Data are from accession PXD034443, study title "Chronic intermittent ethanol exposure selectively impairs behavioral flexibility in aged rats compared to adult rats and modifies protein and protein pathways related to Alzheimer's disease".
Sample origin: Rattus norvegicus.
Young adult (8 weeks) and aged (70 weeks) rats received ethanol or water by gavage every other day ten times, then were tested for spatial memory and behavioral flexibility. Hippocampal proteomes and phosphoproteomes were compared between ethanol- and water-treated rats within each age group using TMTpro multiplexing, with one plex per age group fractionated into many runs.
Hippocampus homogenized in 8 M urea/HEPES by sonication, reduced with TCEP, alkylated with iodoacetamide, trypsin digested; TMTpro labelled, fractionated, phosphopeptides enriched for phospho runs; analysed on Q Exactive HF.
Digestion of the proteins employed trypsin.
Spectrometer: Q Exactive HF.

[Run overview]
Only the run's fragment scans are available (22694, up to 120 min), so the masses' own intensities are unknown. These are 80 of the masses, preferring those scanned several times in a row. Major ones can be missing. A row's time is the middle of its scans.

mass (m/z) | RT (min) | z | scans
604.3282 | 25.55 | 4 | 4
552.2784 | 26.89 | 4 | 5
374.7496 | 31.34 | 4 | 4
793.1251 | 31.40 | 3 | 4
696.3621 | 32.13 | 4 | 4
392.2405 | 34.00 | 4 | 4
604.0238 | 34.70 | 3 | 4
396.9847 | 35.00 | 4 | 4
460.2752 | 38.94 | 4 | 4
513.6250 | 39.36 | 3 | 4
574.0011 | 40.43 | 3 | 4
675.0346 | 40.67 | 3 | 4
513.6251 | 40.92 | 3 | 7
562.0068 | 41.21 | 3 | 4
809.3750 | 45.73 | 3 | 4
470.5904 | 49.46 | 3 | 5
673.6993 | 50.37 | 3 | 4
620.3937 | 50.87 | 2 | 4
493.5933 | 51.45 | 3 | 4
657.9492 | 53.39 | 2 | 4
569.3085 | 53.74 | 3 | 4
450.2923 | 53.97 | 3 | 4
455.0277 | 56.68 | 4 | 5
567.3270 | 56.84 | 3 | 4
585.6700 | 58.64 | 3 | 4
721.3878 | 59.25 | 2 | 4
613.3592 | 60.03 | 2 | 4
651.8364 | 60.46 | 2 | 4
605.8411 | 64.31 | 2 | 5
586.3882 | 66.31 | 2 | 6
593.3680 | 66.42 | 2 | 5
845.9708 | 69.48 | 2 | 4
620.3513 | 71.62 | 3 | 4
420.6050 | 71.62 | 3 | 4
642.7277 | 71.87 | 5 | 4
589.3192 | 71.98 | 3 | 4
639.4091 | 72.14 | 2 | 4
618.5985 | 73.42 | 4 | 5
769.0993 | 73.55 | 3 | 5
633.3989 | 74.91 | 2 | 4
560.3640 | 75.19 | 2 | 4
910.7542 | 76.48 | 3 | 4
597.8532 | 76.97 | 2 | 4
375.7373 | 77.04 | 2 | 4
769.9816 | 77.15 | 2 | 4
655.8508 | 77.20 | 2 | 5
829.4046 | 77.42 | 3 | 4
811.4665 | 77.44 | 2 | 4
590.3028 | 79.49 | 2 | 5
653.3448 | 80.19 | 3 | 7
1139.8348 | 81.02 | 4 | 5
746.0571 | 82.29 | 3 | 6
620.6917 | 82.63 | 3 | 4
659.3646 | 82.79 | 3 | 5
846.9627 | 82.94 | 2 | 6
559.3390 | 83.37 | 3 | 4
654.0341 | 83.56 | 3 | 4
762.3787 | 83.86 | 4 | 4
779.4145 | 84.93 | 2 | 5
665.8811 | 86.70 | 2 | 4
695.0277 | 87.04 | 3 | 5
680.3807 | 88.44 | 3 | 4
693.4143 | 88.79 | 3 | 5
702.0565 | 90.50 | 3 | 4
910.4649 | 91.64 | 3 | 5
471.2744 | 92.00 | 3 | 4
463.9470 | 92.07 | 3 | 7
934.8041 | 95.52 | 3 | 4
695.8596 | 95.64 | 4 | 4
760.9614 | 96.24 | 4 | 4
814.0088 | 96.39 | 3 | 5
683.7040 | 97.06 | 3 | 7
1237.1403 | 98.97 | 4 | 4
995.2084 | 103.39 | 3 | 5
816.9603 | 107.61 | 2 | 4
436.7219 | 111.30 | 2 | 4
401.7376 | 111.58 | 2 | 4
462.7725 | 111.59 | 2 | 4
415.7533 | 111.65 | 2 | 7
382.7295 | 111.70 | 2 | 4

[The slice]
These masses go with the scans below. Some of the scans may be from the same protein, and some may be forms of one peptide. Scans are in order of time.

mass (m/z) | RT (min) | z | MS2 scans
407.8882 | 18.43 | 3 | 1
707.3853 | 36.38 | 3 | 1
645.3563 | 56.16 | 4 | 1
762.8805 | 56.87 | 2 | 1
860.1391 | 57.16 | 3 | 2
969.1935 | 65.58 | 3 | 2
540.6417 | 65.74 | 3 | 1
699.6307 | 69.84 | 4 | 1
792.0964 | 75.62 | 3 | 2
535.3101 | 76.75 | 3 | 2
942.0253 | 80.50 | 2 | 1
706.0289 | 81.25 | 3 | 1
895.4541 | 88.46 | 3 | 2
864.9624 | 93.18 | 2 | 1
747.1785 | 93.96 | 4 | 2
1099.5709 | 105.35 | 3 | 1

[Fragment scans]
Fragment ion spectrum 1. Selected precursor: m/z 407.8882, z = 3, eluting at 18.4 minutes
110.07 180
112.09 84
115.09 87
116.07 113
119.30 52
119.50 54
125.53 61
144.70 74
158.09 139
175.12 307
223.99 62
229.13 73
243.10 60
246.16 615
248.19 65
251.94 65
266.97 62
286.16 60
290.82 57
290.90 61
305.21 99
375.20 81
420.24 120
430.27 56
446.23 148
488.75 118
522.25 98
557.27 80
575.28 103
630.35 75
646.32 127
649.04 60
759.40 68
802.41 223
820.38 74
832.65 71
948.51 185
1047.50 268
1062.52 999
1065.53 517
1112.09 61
Matches:
#1 (+304.21)-DRAEAEAR, probability 0.99
Matched peaks:
- imm. R-NH3, 112.09
- y1-NH3+, 158.09
- y1+, 175.12
- y2-NH3+, 229.13
- y2+, 246.16
- intact tag, 305.21
- y3+, 375.20
- b1+, 420.24
- y4+, 446.23
- b6++, 488.75
- y5-H2O+, 557.27
- y5+, 575.28
- b3-NH3+, 630.35
- y6+, 646.32
- b4-NH3+, 759.40
- y7+, 802.41

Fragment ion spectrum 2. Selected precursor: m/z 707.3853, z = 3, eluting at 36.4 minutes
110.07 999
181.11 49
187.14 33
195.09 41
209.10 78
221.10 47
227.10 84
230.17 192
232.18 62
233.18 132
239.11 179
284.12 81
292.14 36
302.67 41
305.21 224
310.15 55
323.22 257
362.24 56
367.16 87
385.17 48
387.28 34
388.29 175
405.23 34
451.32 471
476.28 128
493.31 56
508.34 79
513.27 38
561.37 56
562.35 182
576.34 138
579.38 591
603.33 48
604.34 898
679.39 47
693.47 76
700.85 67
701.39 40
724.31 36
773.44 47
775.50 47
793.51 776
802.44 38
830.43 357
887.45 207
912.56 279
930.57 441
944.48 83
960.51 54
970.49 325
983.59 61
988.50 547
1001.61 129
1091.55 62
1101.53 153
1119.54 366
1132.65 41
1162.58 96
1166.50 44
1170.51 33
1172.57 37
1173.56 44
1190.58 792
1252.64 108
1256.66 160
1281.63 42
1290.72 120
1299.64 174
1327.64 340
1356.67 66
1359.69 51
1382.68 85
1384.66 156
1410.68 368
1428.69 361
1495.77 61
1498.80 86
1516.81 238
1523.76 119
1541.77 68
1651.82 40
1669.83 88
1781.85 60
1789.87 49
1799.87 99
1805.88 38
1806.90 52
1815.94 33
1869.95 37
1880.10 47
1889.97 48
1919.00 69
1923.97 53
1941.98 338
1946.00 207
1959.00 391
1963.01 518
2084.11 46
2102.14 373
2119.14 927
Matches:
#1 (+304.21)-GNQPEGTMAHTIQK(+304.21), probability 0.99
Matched peaks:
- imm. H, 110.07
- int(AH-CO), 181.11
- int(AH), 209.10
- int(HT-H2O), 221.10
- int(PE), 227.10
- int(HT), 239.11
- int(PEG), 284.12
- int(AHT-H2O), 292.14
- intact tag, 305.21
- int(AHT), 310.15
- b1+, 362.24
- int(PEGT), 385.17
- y1+, 451.32
- b2+, 476.28
- y2-H2O+, 561.37
- y2-NH3+, 562.35
- a3+, 576.34
- y2+, 579.38
- b3+, 604.34
- b4+, 701.39
- y4-H2O+, 775.50
- y4+, 793.51
- a5+, 802.44
- b5+, 830.43
- b6+, 887.45
- y5-H2O+, 912.56
- y5+, 930.57
- a7+, 960.51
- b7-H2O+, 970.49
- y6-H2O+, 983.59
- b7+, 988.50
- y6+, 1001.61
- a8+, 1091.55
- b8-H2O+, 1101.53
- b8+, 1119.54
- y7+, 1132.65
- a9+, 1162.58
- b9-H2O+, 1172.57
- b9-NH3+, 1173.56
- b9+, 1190.58
- y9+, 1290.72
- a10+, 1299.64
- b10+, 1327.64
- b11-H2O+, 1410.68
- b11+, 1428.69
- y11-H2O+, 1498.80
- y11+, 1516.81
- b12-H2O+, 1523.76
- b12+, 1541.77
- b13-H2O+, 1651.82
- b13+, 1669.83

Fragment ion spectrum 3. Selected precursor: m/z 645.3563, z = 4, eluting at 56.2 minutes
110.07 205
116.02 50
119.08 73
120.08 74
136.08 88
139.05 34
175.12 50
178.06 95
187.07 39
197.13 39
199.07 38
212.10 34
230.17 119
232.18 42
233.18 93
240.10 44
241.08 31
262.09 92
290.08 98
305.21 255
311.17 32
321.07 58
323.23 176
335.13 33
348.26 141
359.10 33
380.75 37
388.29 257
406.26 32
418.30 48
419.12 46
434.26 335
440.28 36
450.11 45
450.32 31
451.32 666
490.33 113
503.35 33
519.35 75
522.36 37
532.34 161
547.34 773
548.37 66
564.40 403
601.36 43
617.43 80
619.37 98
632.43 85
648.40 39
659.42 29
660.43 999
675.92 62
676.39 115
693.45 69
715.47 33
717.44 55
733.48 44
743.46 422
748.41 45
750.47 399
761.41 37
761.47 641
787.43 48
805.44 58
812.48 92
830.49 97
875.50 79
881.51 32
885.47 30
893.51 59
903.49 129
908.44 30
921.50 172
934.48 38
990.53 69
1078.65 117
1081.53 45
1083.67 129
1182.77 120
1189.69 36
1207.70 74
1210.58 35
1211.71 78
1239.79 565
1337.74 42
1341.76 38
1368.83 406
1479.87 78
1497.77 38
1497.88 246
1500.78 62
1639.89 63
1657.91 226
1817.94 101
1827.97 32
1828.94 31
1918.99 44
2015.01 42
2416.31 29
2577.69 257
Matches:
#1 (+304.21)-ELLTC(+57.02)C(+57.02)EEGK(+304.21)GELK(+304.21), probability 0.50
#2 (+304.21)-ELLTC(+57.02)C(+57.02)EEGK(+304.21)GEIK(+304.21), probability 0.50
Matched peaks, assuming the first:
- int(EG), 187.07
- int(TC(+57.02)), 262.09
- int(C(+57.02)E), 290.08
- intact tag, 305.21
- int(C(+57.02)C(+57.02)), 321.07
- a1+, 406.26
- int(C(+57.02)EE), 419.12
- b1+, 434.26
- int(C(+57.02)C(+57.02)E), 450.11
- y1+, 451.32
- int(GK(+304.21)), 490.33
- a2+, 519.35
- b2+, 547.34
- y2+, 564.40
- int(EGK(+304.21)-H2O), 601.36
- int(EGK(+304.21)), 619.37
- a3+, 632.43
- b3+, 660.43
- y7-H2O++, 675.92
- int(EGK(+304.21)G), 676.39
- y3+, 693.45
- a4+, 733.48
- b4-H2O+, 743.46
- int(EEGK(+304.21)), 748.41
- y4+, 750.47
- b4+, 761.47
- a5+, 893.51
- b5-H2O+, 903.49
- b5+, 921.50
- b11-H2O++, 934.48
- b6+, 1081.53
- y5+, 1182.77
- b7+, 1210.58
- y6+, 1239.79
- y7+, 1368.83
- y8-H2O+, 1479.87
- y8+, 1497.88
- y9-H2O+, 1639.89
- y9+, 1657.91
- y10+, 1817.94
- b10+, 1828.94
- y11+, 1918.99
- b12+, 2015.01

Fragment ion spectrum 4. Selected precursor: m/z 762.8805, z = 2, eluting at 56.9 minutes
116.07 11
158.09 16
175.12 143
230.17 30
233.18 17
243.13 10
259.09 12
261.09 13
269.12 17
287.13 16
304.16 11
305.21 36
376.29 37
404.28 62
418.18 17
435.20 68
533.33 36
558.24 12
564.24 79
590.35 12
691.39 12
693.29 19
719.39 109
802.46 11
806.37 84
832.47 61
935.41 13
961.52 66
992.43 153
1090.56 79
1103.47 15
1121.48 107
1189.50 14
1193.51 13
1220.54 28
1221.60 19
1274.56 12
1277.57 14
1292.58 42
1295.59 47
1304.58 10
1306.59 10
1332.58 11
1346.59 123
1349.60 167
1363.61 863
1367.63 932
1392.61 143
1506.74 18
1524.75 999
Matches:
#1 (+304.21)-VEGELEEMER, probability 0.99
Matched peaks:
- y1-NH3+, 158.09
- y1+, 175.12
- y2-NH3+, 287.13
- y2+, 304.16
- intact tag, 305.21
- a1+, 376.29
- b1+, 404.28
- y3-NH3+, 418.18
- y3+, 435.20
- b2+, 533.33
- y4+, 564.24
- b3+, 590.35
- a4+, 691.39
- y5+, 693.29
- b4+, 719.39
- y6+, 806.37
- b5+, 832.47
- y7+, 935.41
- b6+, 961.52
- y8+, 992.43
- b7+, 1090.56
- y9-H2O+, 1103.47
- y9+, 1121.48
- b8+, 1221.60
- p+, 1524.75

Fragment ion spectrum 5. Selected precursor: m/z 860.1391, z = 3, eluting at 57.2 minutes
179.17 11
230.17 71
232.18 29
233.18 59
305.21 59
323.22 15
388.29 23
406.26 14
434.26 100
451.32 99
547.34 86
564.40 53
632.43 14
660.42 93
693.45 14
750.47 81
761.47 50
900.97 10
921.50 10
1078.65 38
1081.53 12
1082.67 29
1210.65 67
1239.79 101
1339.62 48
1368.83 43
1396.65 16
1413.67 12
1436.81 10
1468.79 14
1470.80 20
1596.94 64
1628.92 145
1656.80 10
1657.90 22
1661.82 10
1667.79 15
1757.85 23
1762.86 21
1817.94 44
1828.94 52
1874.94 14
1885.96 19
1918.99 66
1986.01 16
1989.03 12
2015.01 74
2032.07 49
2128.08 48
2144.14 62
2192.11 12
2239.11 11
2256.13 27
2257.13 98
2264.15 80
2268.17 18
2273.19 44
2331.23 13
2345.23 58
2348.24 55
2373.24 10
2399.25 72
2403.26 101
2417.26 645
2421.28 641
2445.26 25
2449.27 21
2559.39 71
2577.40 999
Matches:
#1 (+304.21)-ELLTC(+57.02)C(+57.02)EEGK(+304.21)GELK(+304.21), probability 0.50
#2 (+304.21)-ELLTC(+57.02)C(+57.02)EEGK(+304.21)GEIK(+304.21), probability 0.50
Matched peaks, assuming the first:
- intact tag, 305.21
- a1+, 406.26
- b1+, 434.26
- y1+, 451.32
- b2+, 547.34
- y2+, 564.40
- a3+, 632.43
- b3+, 660.42
- y3+, 693.45
- y4+, 750.47
- b4+, 761.47
- b5+, 921.50
- b6+, 1081.53
- y6+, 1239.79
- b8+, 1339.62
- y7+, 1368.83
- b9+, 1396.65
- y9+, 1657.90
- y10+, 1817.94
- b10+, 1828.94
- b11+, 1885.96
- y11+, 1918.99
- b12+, 2015.01
- y12+, 2032.07
- b13+, 2128.08

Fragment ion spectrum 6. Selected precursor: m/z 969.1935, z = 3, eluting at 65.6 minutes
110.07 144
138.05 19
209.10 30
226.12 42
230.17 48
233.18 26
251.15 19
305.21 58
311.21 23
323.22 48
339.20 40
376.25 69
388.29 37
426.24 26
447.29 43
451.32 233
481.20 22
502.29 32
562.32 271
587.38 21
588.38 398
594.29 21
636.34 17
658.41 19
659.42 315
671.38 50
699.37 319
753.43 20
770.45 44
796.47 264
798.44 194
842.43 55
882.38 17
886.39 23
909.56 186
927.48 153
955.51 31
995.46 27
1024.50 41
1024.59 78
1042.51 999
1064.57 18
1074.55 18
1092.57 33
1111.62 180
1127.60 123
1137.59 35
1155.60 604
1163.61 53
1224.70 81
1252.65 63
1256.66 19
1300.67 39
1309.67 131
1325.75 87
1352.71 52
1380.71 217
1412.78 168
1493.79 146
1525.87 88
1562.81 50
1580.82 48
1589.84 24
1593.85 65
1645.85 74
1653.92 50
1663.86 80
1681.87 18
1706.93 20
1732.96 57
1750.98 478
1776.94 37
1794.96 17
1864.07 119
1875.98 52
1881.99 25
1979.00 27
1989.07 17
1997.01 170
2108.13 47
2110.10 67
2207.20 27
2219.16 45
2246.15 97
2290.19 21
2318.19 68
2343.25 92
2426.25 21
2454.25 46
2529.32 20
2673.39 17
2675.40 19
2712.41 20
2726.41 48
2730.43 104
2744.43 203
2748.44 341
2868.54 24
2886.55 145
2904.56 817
Matches:
#1 (+304.21)-AADHVEDLPGALSTLSDLHAHK(+304.21), probability 0.99
Matched peaks:
- imm. H, 110.07
- int(HA), 209.10
- int(PGA), 226.12
- int(LH), 251.15
- intact tag, 305.21
- int(LPGA), 339.20
- b1+, 376.25
- int(PGALS), 426.24
- b2+, 447.29
- y1+, 451.32
- int(DHVE), 481.20
- b3+, 562.32
- y2+, 588.38
- y3+, 659.42
- a4+, 671.38
- b4+, 699.37
- a5+, 770.45
- y4+, 796.47
- b5+, 798.44
- y5+, 909.56
- b6+, 927.48
- b7-H2O+, 1024.50
- y6+, 1024.59
- b7+, 1042.51
- y7+, 1111.62
- a8+, 1127.60
- b8-H2O+, 1137.59
- b8+, 1155.60
- y8+, 1224.70
- b9+, 1252.65
- y21-H2O++, 1256.66
- b10+, 1309.67
- y9+, 1325.75
- a11+, 1352.71
- b11+, 1380.71
- y10+, 1412.78
- b12+, 1493.79
- y11+, 1525.87
- b13-H2O+, 1562.81
- b13+, 1580.82
- y13+, 1653.92
- b14-H2O+, 1663.86
- b14+, 1681.87
- y14-H2O+, 1732.96
- y14+, 1750.98
- b15-H2O+, 1776.94
- b15+, 1794.96
- y15+, 1864.07
- b16+, 1881.99
- b17-H2O+, 1979.00
- b17+, 1997.01
- y17+, 2108.13
- b18+, 2110.10
- y18+, 2207.20
- a20+, 2290.19
- b20+, 2318.19

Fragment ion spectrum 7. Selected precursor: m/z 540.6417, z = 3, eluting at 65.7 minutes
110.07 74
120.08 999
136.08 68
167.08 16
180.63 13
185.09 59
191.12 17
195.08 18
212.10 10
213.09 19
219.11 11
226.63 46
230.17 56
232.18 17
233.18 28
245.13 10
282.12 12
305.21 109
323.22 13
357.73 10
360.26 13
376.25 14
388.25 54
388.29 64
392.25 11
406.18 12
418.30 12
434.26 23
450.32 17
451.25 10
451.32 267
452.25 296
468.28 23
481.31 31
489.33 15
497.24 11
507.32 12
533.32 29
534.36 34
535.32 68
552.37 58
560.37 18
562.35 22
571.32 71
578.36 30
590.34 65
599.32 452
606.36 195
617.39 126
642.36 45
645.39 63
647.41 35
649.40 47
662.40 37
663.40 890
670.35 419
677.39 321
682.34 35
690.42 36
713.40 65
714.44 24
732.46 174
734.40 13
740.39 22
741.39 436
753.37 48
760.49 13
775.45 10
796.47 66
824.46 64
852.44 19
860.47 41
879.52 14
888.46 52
Matches:
#1 (+304.21)-M(+15.99)FAAFPT(-18.01)TK(+304.21), probability 0.85
Matched peaks:
- imm. F, 120.08
- int(T(-18.01)T-H2O), 167.08
- int(T(-18.01)T), 185.09
- int(FA-CO), 191.12
- int(FA), 219.11
- int(FP), 245.13
- intact tag, 305.21
- y4-H2O++, 357.73
- y1+, 451.32
- b1+, 452.25
- y2-H2O+, 534.36
- b2-CH4SO+, 535.32
- y2+, 552.37
- a2+, 571.32
- b2+, 599.32
- b3-CH4SO+, 606.36
- y3-H2O+, 617.39
- a3+, 642.36
- b3+, 670.35
- b4-CH4SO+, 677.39
- a4+, 713.40
- y4-H2O+, 714.44
- y4+, 732.46
- b4+, 741.39
- b5-CH4SO+, 824.46
- a5+, 860.47
- y5+, 879.52
- b5+, 888.46

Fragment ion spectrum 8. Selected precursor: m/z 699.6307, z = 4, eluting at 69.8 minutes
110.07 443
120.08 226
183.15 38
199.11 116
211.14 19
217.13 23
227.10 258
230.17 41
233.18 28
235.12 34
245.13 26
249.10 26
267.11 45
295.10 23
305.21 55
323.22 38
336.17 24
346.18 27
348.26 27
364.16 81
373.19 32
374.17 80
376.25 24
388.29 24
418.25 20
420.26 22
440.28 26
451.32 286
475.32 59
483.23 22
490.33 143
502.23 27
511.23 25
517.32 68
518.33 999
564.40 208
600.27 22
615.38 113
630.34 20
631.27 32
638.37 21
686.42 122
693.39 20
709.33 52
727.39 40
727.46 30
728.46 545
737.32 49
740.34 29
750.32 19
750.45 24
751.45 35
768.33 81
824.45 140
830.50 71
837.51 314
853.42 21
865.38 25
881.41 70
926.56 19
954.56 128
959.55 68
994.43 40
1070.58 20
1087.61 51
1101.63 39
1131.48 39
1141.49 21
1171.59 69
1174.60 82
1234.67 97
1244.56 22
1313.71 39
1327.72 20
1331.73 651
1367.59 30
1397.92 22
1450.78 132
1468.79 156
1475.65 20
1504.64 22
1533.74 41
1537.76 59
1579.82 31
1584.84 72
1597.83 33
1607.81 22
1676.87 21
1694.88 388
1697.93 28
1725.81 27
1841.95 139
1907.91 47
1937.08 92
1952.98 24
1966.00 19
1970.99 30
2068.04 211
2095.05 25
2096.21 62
Matches:
#1 (+304.21)-NVPLPEFPEHPFQEEHLK(+304.21), probability 0.99
Matched peaks:
- imm. H, 110.07
- imm. F, 120.08
- int(PL-CO), 183.15
- int(PE-CO), 199.11
- int(PL), 211.14
- int(FP-CO), 217.13
- int(PE), 227.10
- int(HP), 235.12
- int(FP), 245.13
- int(EH-H2O), 249.10
- int(EH), 267.11
- intact tag, 305.21
- int(PEH), 364.16
- int(PFQ), 373.19
- int(PEF), 374.17
- y1+, 451.32
- a2+, 490.33
- int(PFQE), 502.23
- int(FPEH), 511.23
- b2+, 518.33
- y2+, 564.40
- int(PEFPE), 600.27
- b3+, 615.38
- int(PFQEE), 631.27
- b4+, 728.46
- int(PEFPEH), 737.32
- int(PFQEEH), 768.33
- y4+, 830.50
- a6+, 926.56
- b6+, 954.56
- y5+, 959.55
- y6-NH3+, 1070.58
- y6+, 1087.61
- b7+, 1101.63
- y7+, 1234.67
- y8-H2O+, 1313.71
- b9+, 1327.72
- y8+, 1331.73
- y9-H2O+, 1450.78
- y9+, 1468.79
- y10-H2O+, 1579.82
- y10+, 1597.83
- y11-H2O+, 1676.87
- y11+, 1694.88
- y12+, 1841.95
- y13-H2O+, 1952.98
- b14+, 1966.00
- y13+, 1970.99
- y14+, 2068.04
- b15+, 2095.05

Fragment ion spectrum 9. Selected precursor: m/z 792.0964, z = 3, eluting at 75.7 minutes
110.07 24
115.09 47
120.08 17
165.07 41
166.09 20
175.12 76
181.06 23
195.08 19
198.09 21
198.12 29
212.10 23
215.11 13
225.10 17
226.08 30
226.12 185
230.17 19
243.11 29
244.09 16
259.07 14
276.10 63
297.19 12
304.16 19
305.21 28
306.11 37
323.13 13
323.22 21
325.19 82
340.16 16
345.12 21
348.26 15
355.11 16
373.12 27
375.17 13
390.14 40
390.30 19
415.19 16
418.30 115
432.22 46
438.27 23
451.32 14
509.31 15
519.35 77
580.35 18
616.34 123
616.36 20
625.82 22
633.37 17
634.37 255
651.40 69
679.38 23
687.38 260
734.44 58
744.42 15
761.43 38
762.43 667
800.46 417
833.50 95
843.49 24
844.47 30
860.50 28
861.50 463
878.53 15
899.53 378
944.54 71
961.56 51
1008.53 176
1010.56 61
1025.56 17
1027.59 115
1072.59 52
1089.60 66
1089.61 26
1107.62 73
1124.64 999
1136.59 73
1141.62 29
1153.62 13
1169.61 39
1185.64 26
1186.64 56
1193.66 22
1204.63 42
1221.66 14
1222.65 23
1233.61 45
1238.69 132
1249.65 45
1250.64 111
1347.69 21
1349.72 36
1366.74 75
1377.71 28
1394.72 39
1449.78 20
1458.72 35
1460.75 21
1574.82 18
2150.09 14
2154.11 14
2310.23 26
Matches:
#1 (+304.21)-LTDQVM(+15.99)QNPQVLAALQER, probability 0.99
Matched peaks:
- y1+, 175.12
- int(PQ-CO), 198.12
- int(NP), 212.10
- int(QN-CO), 215.11
- int(PQ), 226.12
- int(QN), 243.11
- int(DQ), 244.09
- int(M(+15.99)Q), 276.10
- y2+, 304.16
- intact tag, 305.21
- int(PQV), 325.19
- int(QNP), 340.16
- int(QVM(+15.99)), 375.17
- int(M(+15.99)QN), 390.14
- a1+, 390.30
- y3-NH3+, 415.19
- b1+, 418.30
- y3+, 432.22
- int(PQVL), 438.27
- int(PQVLA), 509.31
- b2+, 519.35
- int(PQVLAA), 580.35
- y5+, 616.34
- b3-H2O+, 616.36
- b3+, 634.37
- y6+, 687.38
- a4+, 734.44
- b4-H2O+, 744.42
- b4+, 762.43
- y7+, 800.46
- a5+, 833.50
- b5-H2O+, 843.49
- b5-NH3+, 844.47
- b5+, 861.50
- y8+, 899.53
- b6-CH4SO+, 944.54
- b6+, 1008.53
- y9-NH3+, 1010.56
- y9+, 1027.59
- b7-CH4SO+, 1072.59
- y10-NH3+, 1107.62
- y10+, 1124.64
- b7+, 1136.59
- b8-CH4SO+, 1186.64
- y11-NH3+, 1221.66
- a8+, 1222.65
- b8-NH3+, 1233.61
- y11+, 1238.69
- b8+, 1250.64
- b9+, 1347.69
- y12-NH3+, 1349.72
- y12+, 1366.74
- y13-CH4SO+, 1449.78
- b10-NH3+, 1458.72
- b11+, 1574.82

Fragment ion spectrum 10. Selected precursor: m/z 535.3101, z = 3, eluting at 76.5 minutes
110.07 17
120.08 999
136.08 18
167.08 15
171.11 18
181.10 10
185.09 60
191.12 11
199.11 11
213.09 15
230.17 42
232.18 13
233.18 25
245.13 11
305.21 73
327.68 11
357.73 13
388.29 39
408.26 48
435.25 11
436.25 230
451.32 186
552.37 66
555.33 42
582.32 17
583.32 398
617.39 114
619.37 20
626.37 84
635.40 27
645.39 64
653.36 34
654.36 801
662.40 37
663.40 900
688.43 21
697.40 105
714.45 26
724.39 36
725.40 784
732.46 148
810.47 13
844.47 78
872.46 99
Compared with scan 7, this peptide measures about 15.99 Da lighter. The peaks in common include that scan's y1+, y2+ and y4+. Shifted by that mass: that scan's b1+ to 436.25, b2+ to 583.32, b3+ to 654.36, b4+ to 725.40, b5+ to 872.46.
Matches:
#1 (+304.21)-MFAAFPT(-18.01)TK(+304.21), probability 0.90
Matched peaks:
- imm. F, 120.08
- int(T(-18.01)T-H2O), 167.08
- int(PT(-18.01)), 181.10
- int(T(-18.01)T), 185.09
- int(FP), 245.13
- intact tag, 305.21
- y4-H2O++, 357.73
- a1+, 408.26
- b1+, 436.25
- y1+, 451.32
- y2+, 552.37
- a2+, 555.33
- b2+, 583.32
- y3-H2O+, 617.39
- a3+, 626.37
- y3+, 635.40
- b3+, 654.36
- a4+, 697.40
- y4-H2O+, 714.45
- b4+, 725.40
- y4+, 732.46
- a5+, 844.47
- b5+, 872.46

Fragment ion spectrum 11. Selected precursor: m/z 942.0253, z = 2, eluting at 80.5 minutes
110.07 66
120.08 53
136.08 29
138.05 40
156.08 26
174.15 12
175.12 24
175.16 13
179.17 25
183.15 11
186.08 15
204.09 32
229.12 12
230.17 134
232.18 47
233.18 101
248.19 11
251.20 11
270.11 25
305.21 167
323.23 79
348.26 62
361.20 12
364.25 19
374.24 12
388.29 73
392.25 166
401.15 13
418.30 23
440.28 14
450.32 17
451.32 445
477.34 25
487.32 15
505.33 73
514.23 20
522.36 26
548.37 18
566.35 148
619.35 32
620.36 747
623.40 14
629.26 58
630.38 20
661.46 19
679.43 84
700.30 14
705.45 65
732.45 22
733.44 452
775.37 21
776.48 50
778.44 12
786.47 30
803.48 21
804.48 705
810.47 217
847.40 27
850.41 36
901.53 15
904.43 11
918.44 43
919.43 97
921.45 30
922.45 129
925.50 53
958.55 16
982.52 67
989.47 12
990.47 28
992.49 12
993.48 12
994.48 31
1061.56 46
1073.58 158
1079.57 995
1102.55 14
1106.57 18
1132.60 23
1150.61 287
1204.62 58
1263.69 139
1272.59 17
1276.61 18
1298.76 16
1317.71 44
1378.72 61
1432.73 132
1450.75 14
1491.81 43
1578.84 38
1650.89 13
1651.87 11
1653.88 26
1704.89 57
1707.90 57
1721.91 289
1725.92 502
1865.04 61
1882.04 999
Matches:
#1 (+304.21)-SLDIAPGDMLDK(+304.21), probability 0.99
Matched peaks:
- int(LD), 229.12
- int(PGD), 270.11
- intact tag, 305.21
- a1+, 364.25
- b1+, 392.25
- int(PGDM), 401.15
- y1+, 451.32
- a2+, 477.34
- b2-H2O+, 487.32
- b2+, 505.33
- int(PGDML), 514.23
- y2+, 566.35
- b3+, 620.36
- int(PGDMLD), 629.26
- y3+, 679.43
- a4+, 705.45
- b4+, 733.44
- a5+, 776.48
- b5-H2O+, 786.47
- b5+, 804.48
- y4+, 810.47
- b6+, 901.53
- y5+, 925.50
- b7+, 958.55
- y6+, 982.52
- y7-H2O+, 1061.56
- b8+, 1073.58
- y7+, 1079.57
- y8-H2O+, 1132.60
- y8+, 1150.61
- b9+, 1204.62
- y9+, 1263.69
- b10+, 1317.71
- y10+, 1378.72
- b11+, 1432.73
- y11+, 1491.81

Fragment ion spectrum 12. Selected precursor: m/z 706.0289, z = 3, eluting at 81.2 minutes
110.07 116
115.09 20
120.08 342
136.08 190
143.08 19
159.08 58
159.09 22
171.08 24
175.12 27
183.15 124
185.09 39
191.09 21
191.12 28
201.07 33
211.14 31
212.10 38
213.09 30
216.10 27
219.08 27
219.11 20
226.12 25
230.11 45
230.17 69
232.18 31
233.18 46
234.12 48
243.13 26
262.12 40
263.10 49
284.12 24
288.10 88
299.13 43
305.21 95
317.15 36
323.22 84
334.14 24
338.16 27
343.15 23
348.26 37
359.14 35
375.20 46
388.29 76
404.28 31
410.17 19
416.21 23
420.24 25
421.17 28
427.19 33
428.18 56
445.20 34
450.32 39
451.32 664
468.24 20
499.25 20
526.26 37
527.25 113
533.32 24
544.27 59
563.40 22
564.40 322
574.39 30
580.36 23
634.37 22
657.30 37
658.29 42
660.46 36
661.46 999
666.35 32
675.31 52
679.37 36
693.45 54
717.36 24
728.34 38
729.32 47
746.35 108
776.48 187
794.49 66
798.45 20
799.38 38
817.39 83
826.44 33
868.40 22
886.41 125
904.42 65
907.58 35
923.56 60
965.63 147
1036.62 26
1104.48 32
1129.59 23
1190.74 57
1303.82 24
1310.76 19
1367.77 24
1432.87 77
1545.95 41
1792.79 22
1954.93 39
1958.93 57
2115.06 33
Matches:
#1 QSTQVMAASMSAFDPLK(+304.21), probability 0.99
Matched peaks:
- int(AA-CO), 115.09
- imm. F, 120.08
- int(AA), 143.08
- int(AS), 159.08
- int(PL-CO), 183.15
- int(DP-CO), 185.09
- int(SM-CO), 191.09
- int(AF-CO), 191.12
- int(SM-H2O), 201.07
- int(PL), 211.14
- int(TQ-H2O), 212.10
- int(DP), 213.09
- b2+, 216.10
- int(SM), 219.08
- int(AF), 219.11
- int(TQ), 230.11
- int(FD), 263.10
- b3-H2O+, 299.13
- intact tag, 305.21
- b3+, 317.15
- int(AFD), 334.14
- int(STQV), 416.21
- int(SAFD), 421.17
- b4-H2O+, 427.19
- b4-NH3+, 428.18
- b4+, 445.20
- y1+, 451.32
- b5-H2O+, 526.26
- b5-NH3+, 527.25
- b5+, 544.27
- y2+, 564.40
- b6-H2O+, 657.30
- b6-NH3+, 658.29
- y3+, 661.46
- b6+, 675.31
- b7-H2O+, 728.34
- b7-NH3+, 729.32
- b7+, 746.35
- y4+, 776.48
- b8-H2O+, 799.38
- b8+, 817.39
- b9-H2O+, 886.41
- b9+, 904.42
- y5+, 923.56
- b11-H2O+, 1104.48

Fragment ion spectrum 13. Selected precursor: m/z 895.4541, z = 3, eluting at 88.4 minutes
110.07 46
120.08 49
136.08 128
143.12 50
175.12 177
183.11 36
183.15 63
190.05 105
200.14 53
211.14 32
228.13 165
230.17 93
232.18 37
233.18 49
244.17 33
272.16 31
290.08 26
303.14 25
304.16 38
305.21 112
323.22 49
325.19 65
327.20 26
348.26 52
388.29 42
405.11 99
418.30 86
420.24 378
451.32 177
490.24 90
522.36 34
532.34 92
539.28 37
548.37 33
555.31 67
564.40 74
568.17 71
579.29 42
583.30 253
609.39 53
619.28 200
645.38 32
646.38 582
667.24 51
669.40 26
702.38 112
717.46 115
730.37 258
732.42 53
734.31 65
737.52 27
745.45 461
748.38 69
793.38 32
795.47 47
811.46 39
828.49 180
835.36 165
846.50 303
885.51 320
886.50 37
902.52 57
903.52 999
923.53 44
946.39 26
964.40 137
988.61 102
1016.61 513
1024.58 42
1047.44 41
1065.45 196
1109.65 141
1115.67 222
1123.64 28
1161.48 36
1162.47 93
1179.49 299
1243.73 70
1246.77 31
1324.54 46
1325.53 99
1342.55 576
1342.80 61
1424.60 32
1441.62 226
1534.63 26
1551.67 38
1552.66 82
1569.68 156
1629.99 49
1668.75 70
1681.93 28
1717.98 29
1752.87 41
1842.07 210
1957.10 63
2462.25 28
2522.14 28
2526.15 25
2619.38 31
Matches:
#1 (+304.21)-LNNVTGIVQVYNTETDEWER, probability 0.99
Matched peaks:
- imm. Y, 136.08
- y1+, 175.12
- int(VQ-CO), 200.14
- int(VQ), 228.13
- int(TGI), 272.16
- y2+, 304.16
- intact tag, 305.21
- int(VQV), 327.20
- b1+, 418.30
- y3+, 490.24
- b2+, 532.34
- y4+, 619.28
- b3+, 646.38
- a4+, 717.46
- y5+, 734.31
- b4+, 745.45
- b5-H2O+, 828.49
- y6+, 835.36
- b5+, 846.50
- b6-H2O+, 885.51
- b6-NH3+, 886.50
- b6+, 903.52
- y7-H2O+, 946.39
- y7+, 964.40
- a7+, 988.61
- b7+, 1016.61
- y8-H2O+, 1047.44
- y8+, 1065.45
- b8+, 1115.67
- y9-H2O+, 1161.48
- y9-NH3+, 1162.47
- y9+, 1179.49
- b9+, 1243.73
- y10-H2O+, 1324.54
- y10-NH3+, 1325.53
- y10+, 1342.55
- b10+, 1342.80
- y11-NH3+, 1424.60
- y11+, 1441.62
- y12-H2O+, 1551.67
- y12-NH3+, 1552.66
- y12+, 1569.68
- y13+, 1668.75

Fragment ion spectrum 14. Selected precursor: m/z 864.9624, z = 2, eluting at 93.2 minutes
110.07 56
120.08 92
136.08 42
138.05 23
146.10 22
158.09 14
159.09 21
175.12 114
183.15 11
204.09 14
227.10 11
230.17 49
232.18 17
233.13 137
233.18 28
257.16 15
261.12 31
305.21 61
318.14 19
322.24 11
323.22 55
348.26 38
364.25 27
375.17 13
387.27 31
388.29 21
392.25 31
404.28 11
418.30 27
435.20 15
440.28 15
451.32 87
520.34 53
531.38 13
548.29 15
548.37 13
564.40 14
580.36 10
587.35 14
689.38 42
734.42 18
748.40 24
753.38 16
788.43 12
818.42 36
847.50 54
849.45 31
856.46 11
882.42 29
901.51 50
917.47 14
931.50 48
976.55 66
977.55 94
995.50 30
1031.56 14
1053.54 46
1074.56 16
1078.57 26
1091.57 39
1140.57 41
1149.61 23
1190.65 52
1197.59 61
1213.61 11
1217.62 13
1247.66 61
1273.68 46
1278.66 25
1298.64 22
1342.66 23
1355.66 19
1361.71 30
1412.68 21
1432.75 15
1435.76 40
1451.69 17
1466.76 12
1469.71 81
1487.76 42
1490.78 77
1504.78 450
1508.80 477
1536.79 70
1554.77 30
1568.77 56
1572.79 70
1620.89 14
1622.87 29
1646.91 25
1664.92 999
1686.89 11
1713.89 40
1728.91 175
Matches:
#1 (+304.21)-SM(+15.99)VDELFAEIVR, probability 0.90
Matched peaks:
- imm. F, 120.08
- y1-NH3+, 158.09
- y1+, 175.12
- y2-NH3+, 257.16
- intact tag, 305.21
- a1+, 364.25
- y3+, 387.27
- b1+, 392.25
- y5+, 587.35
- b4-CH4SO+, 689.38
- y6+, 734.42
- b4+, 753.38
- b5-CH4SO+, 818.42
- y7+, 847.50
- b5+, 882.42
- b6-CH4SO+, 931.50
- y8+, 976.55
- b6+, 995.50
- b7-CH4SO+, 1078.57
- y9+, 1091.57
- b8-CH4SO+, 1149.61
- y10+, 1190.65
- b8+, 1213.61
- y11-CH4SO+, 1273.68
- b9-CH4SO+, 1278.66
- b9+, 1342.66
- b11-H2O+, 1536.79
- p+, 1728.91

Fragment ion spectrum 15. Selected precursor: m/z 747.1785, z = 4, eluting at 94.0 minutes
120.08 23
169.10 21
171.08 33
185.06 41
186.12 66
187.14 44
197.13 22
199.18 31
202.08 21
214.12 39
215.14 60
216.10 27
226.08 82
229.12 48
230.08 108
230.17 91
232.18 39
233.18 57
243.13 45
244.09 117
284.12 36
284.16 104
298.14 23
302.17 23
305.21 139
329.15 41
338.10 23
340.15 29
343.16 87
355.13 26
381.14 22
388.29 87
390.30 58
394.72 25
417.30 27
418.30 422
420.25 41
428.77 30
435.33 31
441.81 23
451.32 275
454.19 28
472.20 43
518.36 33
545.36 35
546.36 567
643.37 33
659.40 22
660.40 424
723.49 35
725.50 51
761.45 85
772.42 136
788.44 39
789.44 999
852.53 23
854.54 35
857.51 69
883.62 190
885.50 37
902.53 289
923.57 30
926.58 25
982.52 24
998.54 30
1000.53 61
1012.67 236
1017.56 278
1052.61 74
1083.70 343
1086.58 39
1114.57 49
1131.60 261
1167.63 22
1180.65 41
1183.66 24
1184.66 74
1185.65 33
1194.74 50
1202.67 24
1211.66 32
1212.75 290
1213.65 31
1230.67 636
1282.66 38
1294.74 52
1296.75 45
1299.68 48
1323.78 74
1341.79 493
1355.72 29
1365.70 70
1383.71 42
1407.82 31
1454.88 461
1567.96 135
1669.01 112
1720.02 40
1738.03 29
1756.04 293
Matches:
#1 (+304.21)-LQNELDNVSTLLEEAEK(+304.21)K(+304.21), probability 0.99
Matched peaks:
- int(NV-CO), 186.12
- int(TL-CO), 187.14
- int(TL-H2O), 197.13
- int(DN-CO), 202.08
- int(NV), 214.12
- int(TL), 215.14
- int(NE-CO), 216.10
- int(NE-H2O), 226.08
- int(LD), 229.12
- int(DN), 230.08
- int(EL), 243.13
- int(NE), 244.09
- int(STL-H2O), 284.16
- int(STL), 302.17
- intact tag, 305.21
- int(DNV), 329.15
- int(LDN), 343.16
- a1+, 390.30
- b1+, 418.30
- y1+, 451.32
- int(NELD), 472.20
- a2+, 518.36
- b2+, 546.36
- b3-NH3+, 643.37
- b3+, 660.40
- a4+, 761.45
- b4-NH3+, 772.42
- b4+, 789.44
- y2+, 883.62
- b5-NH3+, 885.50
- b5+, 902.53
- b6-NH3+, 1000.53
- y3+, 1012.67
- b6+, 1017.56
- y4+, 1083.70
- b7-NH3+, 1114.57
- b7+, 1131.60
- y5-H2O+, 1194.74
- a8+, 1202.67
- y5+, 1212.75
- b8-NH3+, 1213.65
- b8+, 1230.67
- y6-H2O+, 1323.78
- y6+, 1341.79
- y7+, 1454.88
- y8+, 1567.96
- y9+, 1669.01
- y10-H2O+, 1738.03
- y10+, 1756.04

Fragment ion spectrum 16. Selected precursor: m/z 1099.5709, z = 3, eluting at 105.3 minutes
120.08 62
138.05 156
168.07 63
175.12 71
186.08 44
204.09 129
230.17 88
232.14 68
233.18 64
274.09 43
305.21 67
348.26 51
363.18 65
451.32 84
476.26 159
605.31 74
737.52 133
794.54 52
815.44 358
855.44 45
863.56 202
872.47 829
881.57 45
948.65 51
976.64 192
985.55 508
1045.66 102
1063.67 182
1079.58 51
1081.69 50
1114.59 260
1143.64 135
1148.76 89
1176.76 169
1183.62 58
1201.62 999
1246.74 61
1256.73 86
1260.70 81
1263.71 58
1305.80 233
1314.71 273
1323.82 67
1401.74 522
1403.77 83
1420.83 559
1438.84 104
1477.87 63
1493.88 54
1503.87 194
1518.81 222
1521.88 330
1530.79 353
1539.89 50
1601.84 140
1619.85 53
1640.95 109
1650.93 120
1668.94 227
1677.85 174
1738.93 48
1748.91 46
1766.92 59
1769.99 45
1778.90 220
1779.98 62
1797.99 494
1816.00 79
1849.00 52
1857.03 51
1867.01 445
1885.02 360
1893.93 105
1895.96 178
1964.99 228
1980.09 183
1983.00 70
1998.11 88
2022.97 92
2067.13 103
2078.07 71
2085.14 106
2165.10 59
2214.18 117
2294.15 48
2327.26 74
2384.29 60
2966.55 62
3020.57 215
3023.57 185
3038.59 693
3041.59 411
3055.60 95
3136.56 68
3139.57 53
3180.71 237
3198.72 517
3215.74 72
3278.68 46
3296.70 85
Matches:
#1 (+304.21)-K(+304.21)GS(+79.97)LSIEDTFESISELGPLELMGR, probability 0.45
#2 (+304.21)-K(+304.21)GSLS(+79.97)IEDTFESISELGPLELMGR, probability 0.40
Matched peaks, assuming the first:
- imm. F, 120.08
- y1+, 175.12
- y2+, 232.14
- intact tag, 305.21
- y3+, 363.18
- y4+, 476.26
- y5+, 605.31
- b1+, 737.52
- b2+, 794.54
- y7+, 815.44
- y8-NH3+, 855.44
- b3-H3PO4+, 863.56
- y8+, 872.47
- b4-H3PO4+, 976.64
- y9+, 985.55
- b5-H3PO4+, 1063.67
- y10+, 1114.59
- b5-H2O+, 1143.64
- b6-H3PO4+, 1176.76
- y11-H2O+, 1183.62
- y11+, 1201.62
- b6-H2O+, 1256.73
- b7-H3PO4+, 1305.80
- y12+, 1314.71
- y13+, 1401.74
- b7+, 1403.77
- b8-H3PO4+, 1420.83
- b8+, 1518.81
- b9-H3PO4+, 1521.88
- y14+, 1530.79
- b9-H2O+, 1601.84
- b9+, 1619.85
- b10-H3PO4+, 1668.94
- y15+, 1677.85
- a10+, 1738.93
- b10-H2O+, 1748.91
- b10+, 1766.92
- y16+, 1778.90
- b11-H3PO4+, 1797.99
- b12-H3PO4+, 1885.02
- y17+, 1893.93
- b11+, 1895.96
- b12-H2O+, 1964.99
- b12+, 1983.00
- b13-H3PO4+, 1998.11
- y18+, 2022.97
- b13-H2O+, 2078.07
- b14-H3PO4+, 2085.14
- b14-H2O+, 2165.10
- b15-H3PO4+, 2214.18
- b15-H2O+, 2294.15
- b16-H3PO4+, 2327.26
- b17-H3PO4+, 2384.29
- p+, 3296.70

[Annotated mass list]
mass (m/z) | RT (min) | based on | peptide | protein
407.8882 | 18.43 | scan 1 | (+304.21)-DRAEAEAR | Myh10 (or a close relative)
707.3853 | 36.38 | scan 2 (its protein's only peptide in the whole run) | (+304.21)-GNQPEGTMAHTIQK(+304.21) | Dtx3l (rests on one peptide)
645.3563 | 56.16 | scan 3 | (+304.21)-ELLTC(+57.02)C(+57.02)EEGK(+304.21)GELK(+304.21) (I or L uncertain) | Kalrn (or a close relative)
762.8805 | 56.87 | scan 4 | (+304.21)-VEGELEEMER | Myh10
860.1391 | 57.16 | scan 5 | (+304.21)-ELLTC(+57.02)C(+57.02)EEGK(+304.21)GELK(+304.21) (I or L uncertain) | Kalrn (or a close relative)
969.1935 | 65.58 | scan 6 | (+304.21)-AADHVEDLPGALSTLSDLHAHK(+304.21) | Hba1 (or a close relative)
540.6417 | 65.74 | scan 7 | (+304.21)-M(+15.99)FAAFPT(-18.01)TK(+304.21) | Hba1 (or a close relative)
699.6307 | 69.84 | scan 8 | (+304.21)-NVPLPEFPEHPFQEEHLK(+304.21) | Ide
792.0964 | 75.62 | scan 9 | (+304.21)-LTDQVM(+15.99)QNPQVLAALQER | Nap1l4
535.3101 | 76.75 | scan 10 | (+304.21)-MFAAFPT(-18.01)TK(+304.21) | Hba1 (or a close relative)
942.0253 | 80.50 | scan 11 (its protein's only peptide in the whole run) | (+304.21)-SLDIAPGDMLDK(+304.21) | Osgepl1 (rests on one peptide)
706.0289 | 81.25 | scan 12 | QSTQVMAASMSAFDPLK(+304.21) | Tfg
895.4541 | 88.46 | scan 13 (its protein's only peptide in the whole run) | (+304.21)-LNNVTGIVQVYNTETDEWER | Klhl26 (rests on one peptide)
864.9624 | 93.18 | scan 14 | (+304.21)-SM(+15.99)VDELFAEIVR | a variant or close relative of Rap2b
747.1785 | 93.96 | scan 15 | (+304.21)-LQNELDNVSTLLEEAEK(+304.21)K(+304.21) | Myh10
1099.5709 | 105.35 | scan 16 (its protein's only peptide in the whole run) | (+304.21)-K(+304.21)GS(+79.97)LSIEDTFESISELGPLELMGR (site uncertain) | Syt12 (rests on one peptide)

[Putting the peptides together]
- Scans 1, 4 and 15: 3 peptides of Myosin-10 (Myh10, Q9JLT0). These scans cover residues 871-880, 1285-1302 and 1472-1479 of its 1976 residues. 1 of the peptides could also come from a close relative.
- Scans 6, 7 and 10: 2 peptides of Hemoglobin subunit alpha-1/2 (Hba1, P01946). These scans cover residues 33-41 and 70-91 of its 142 residues.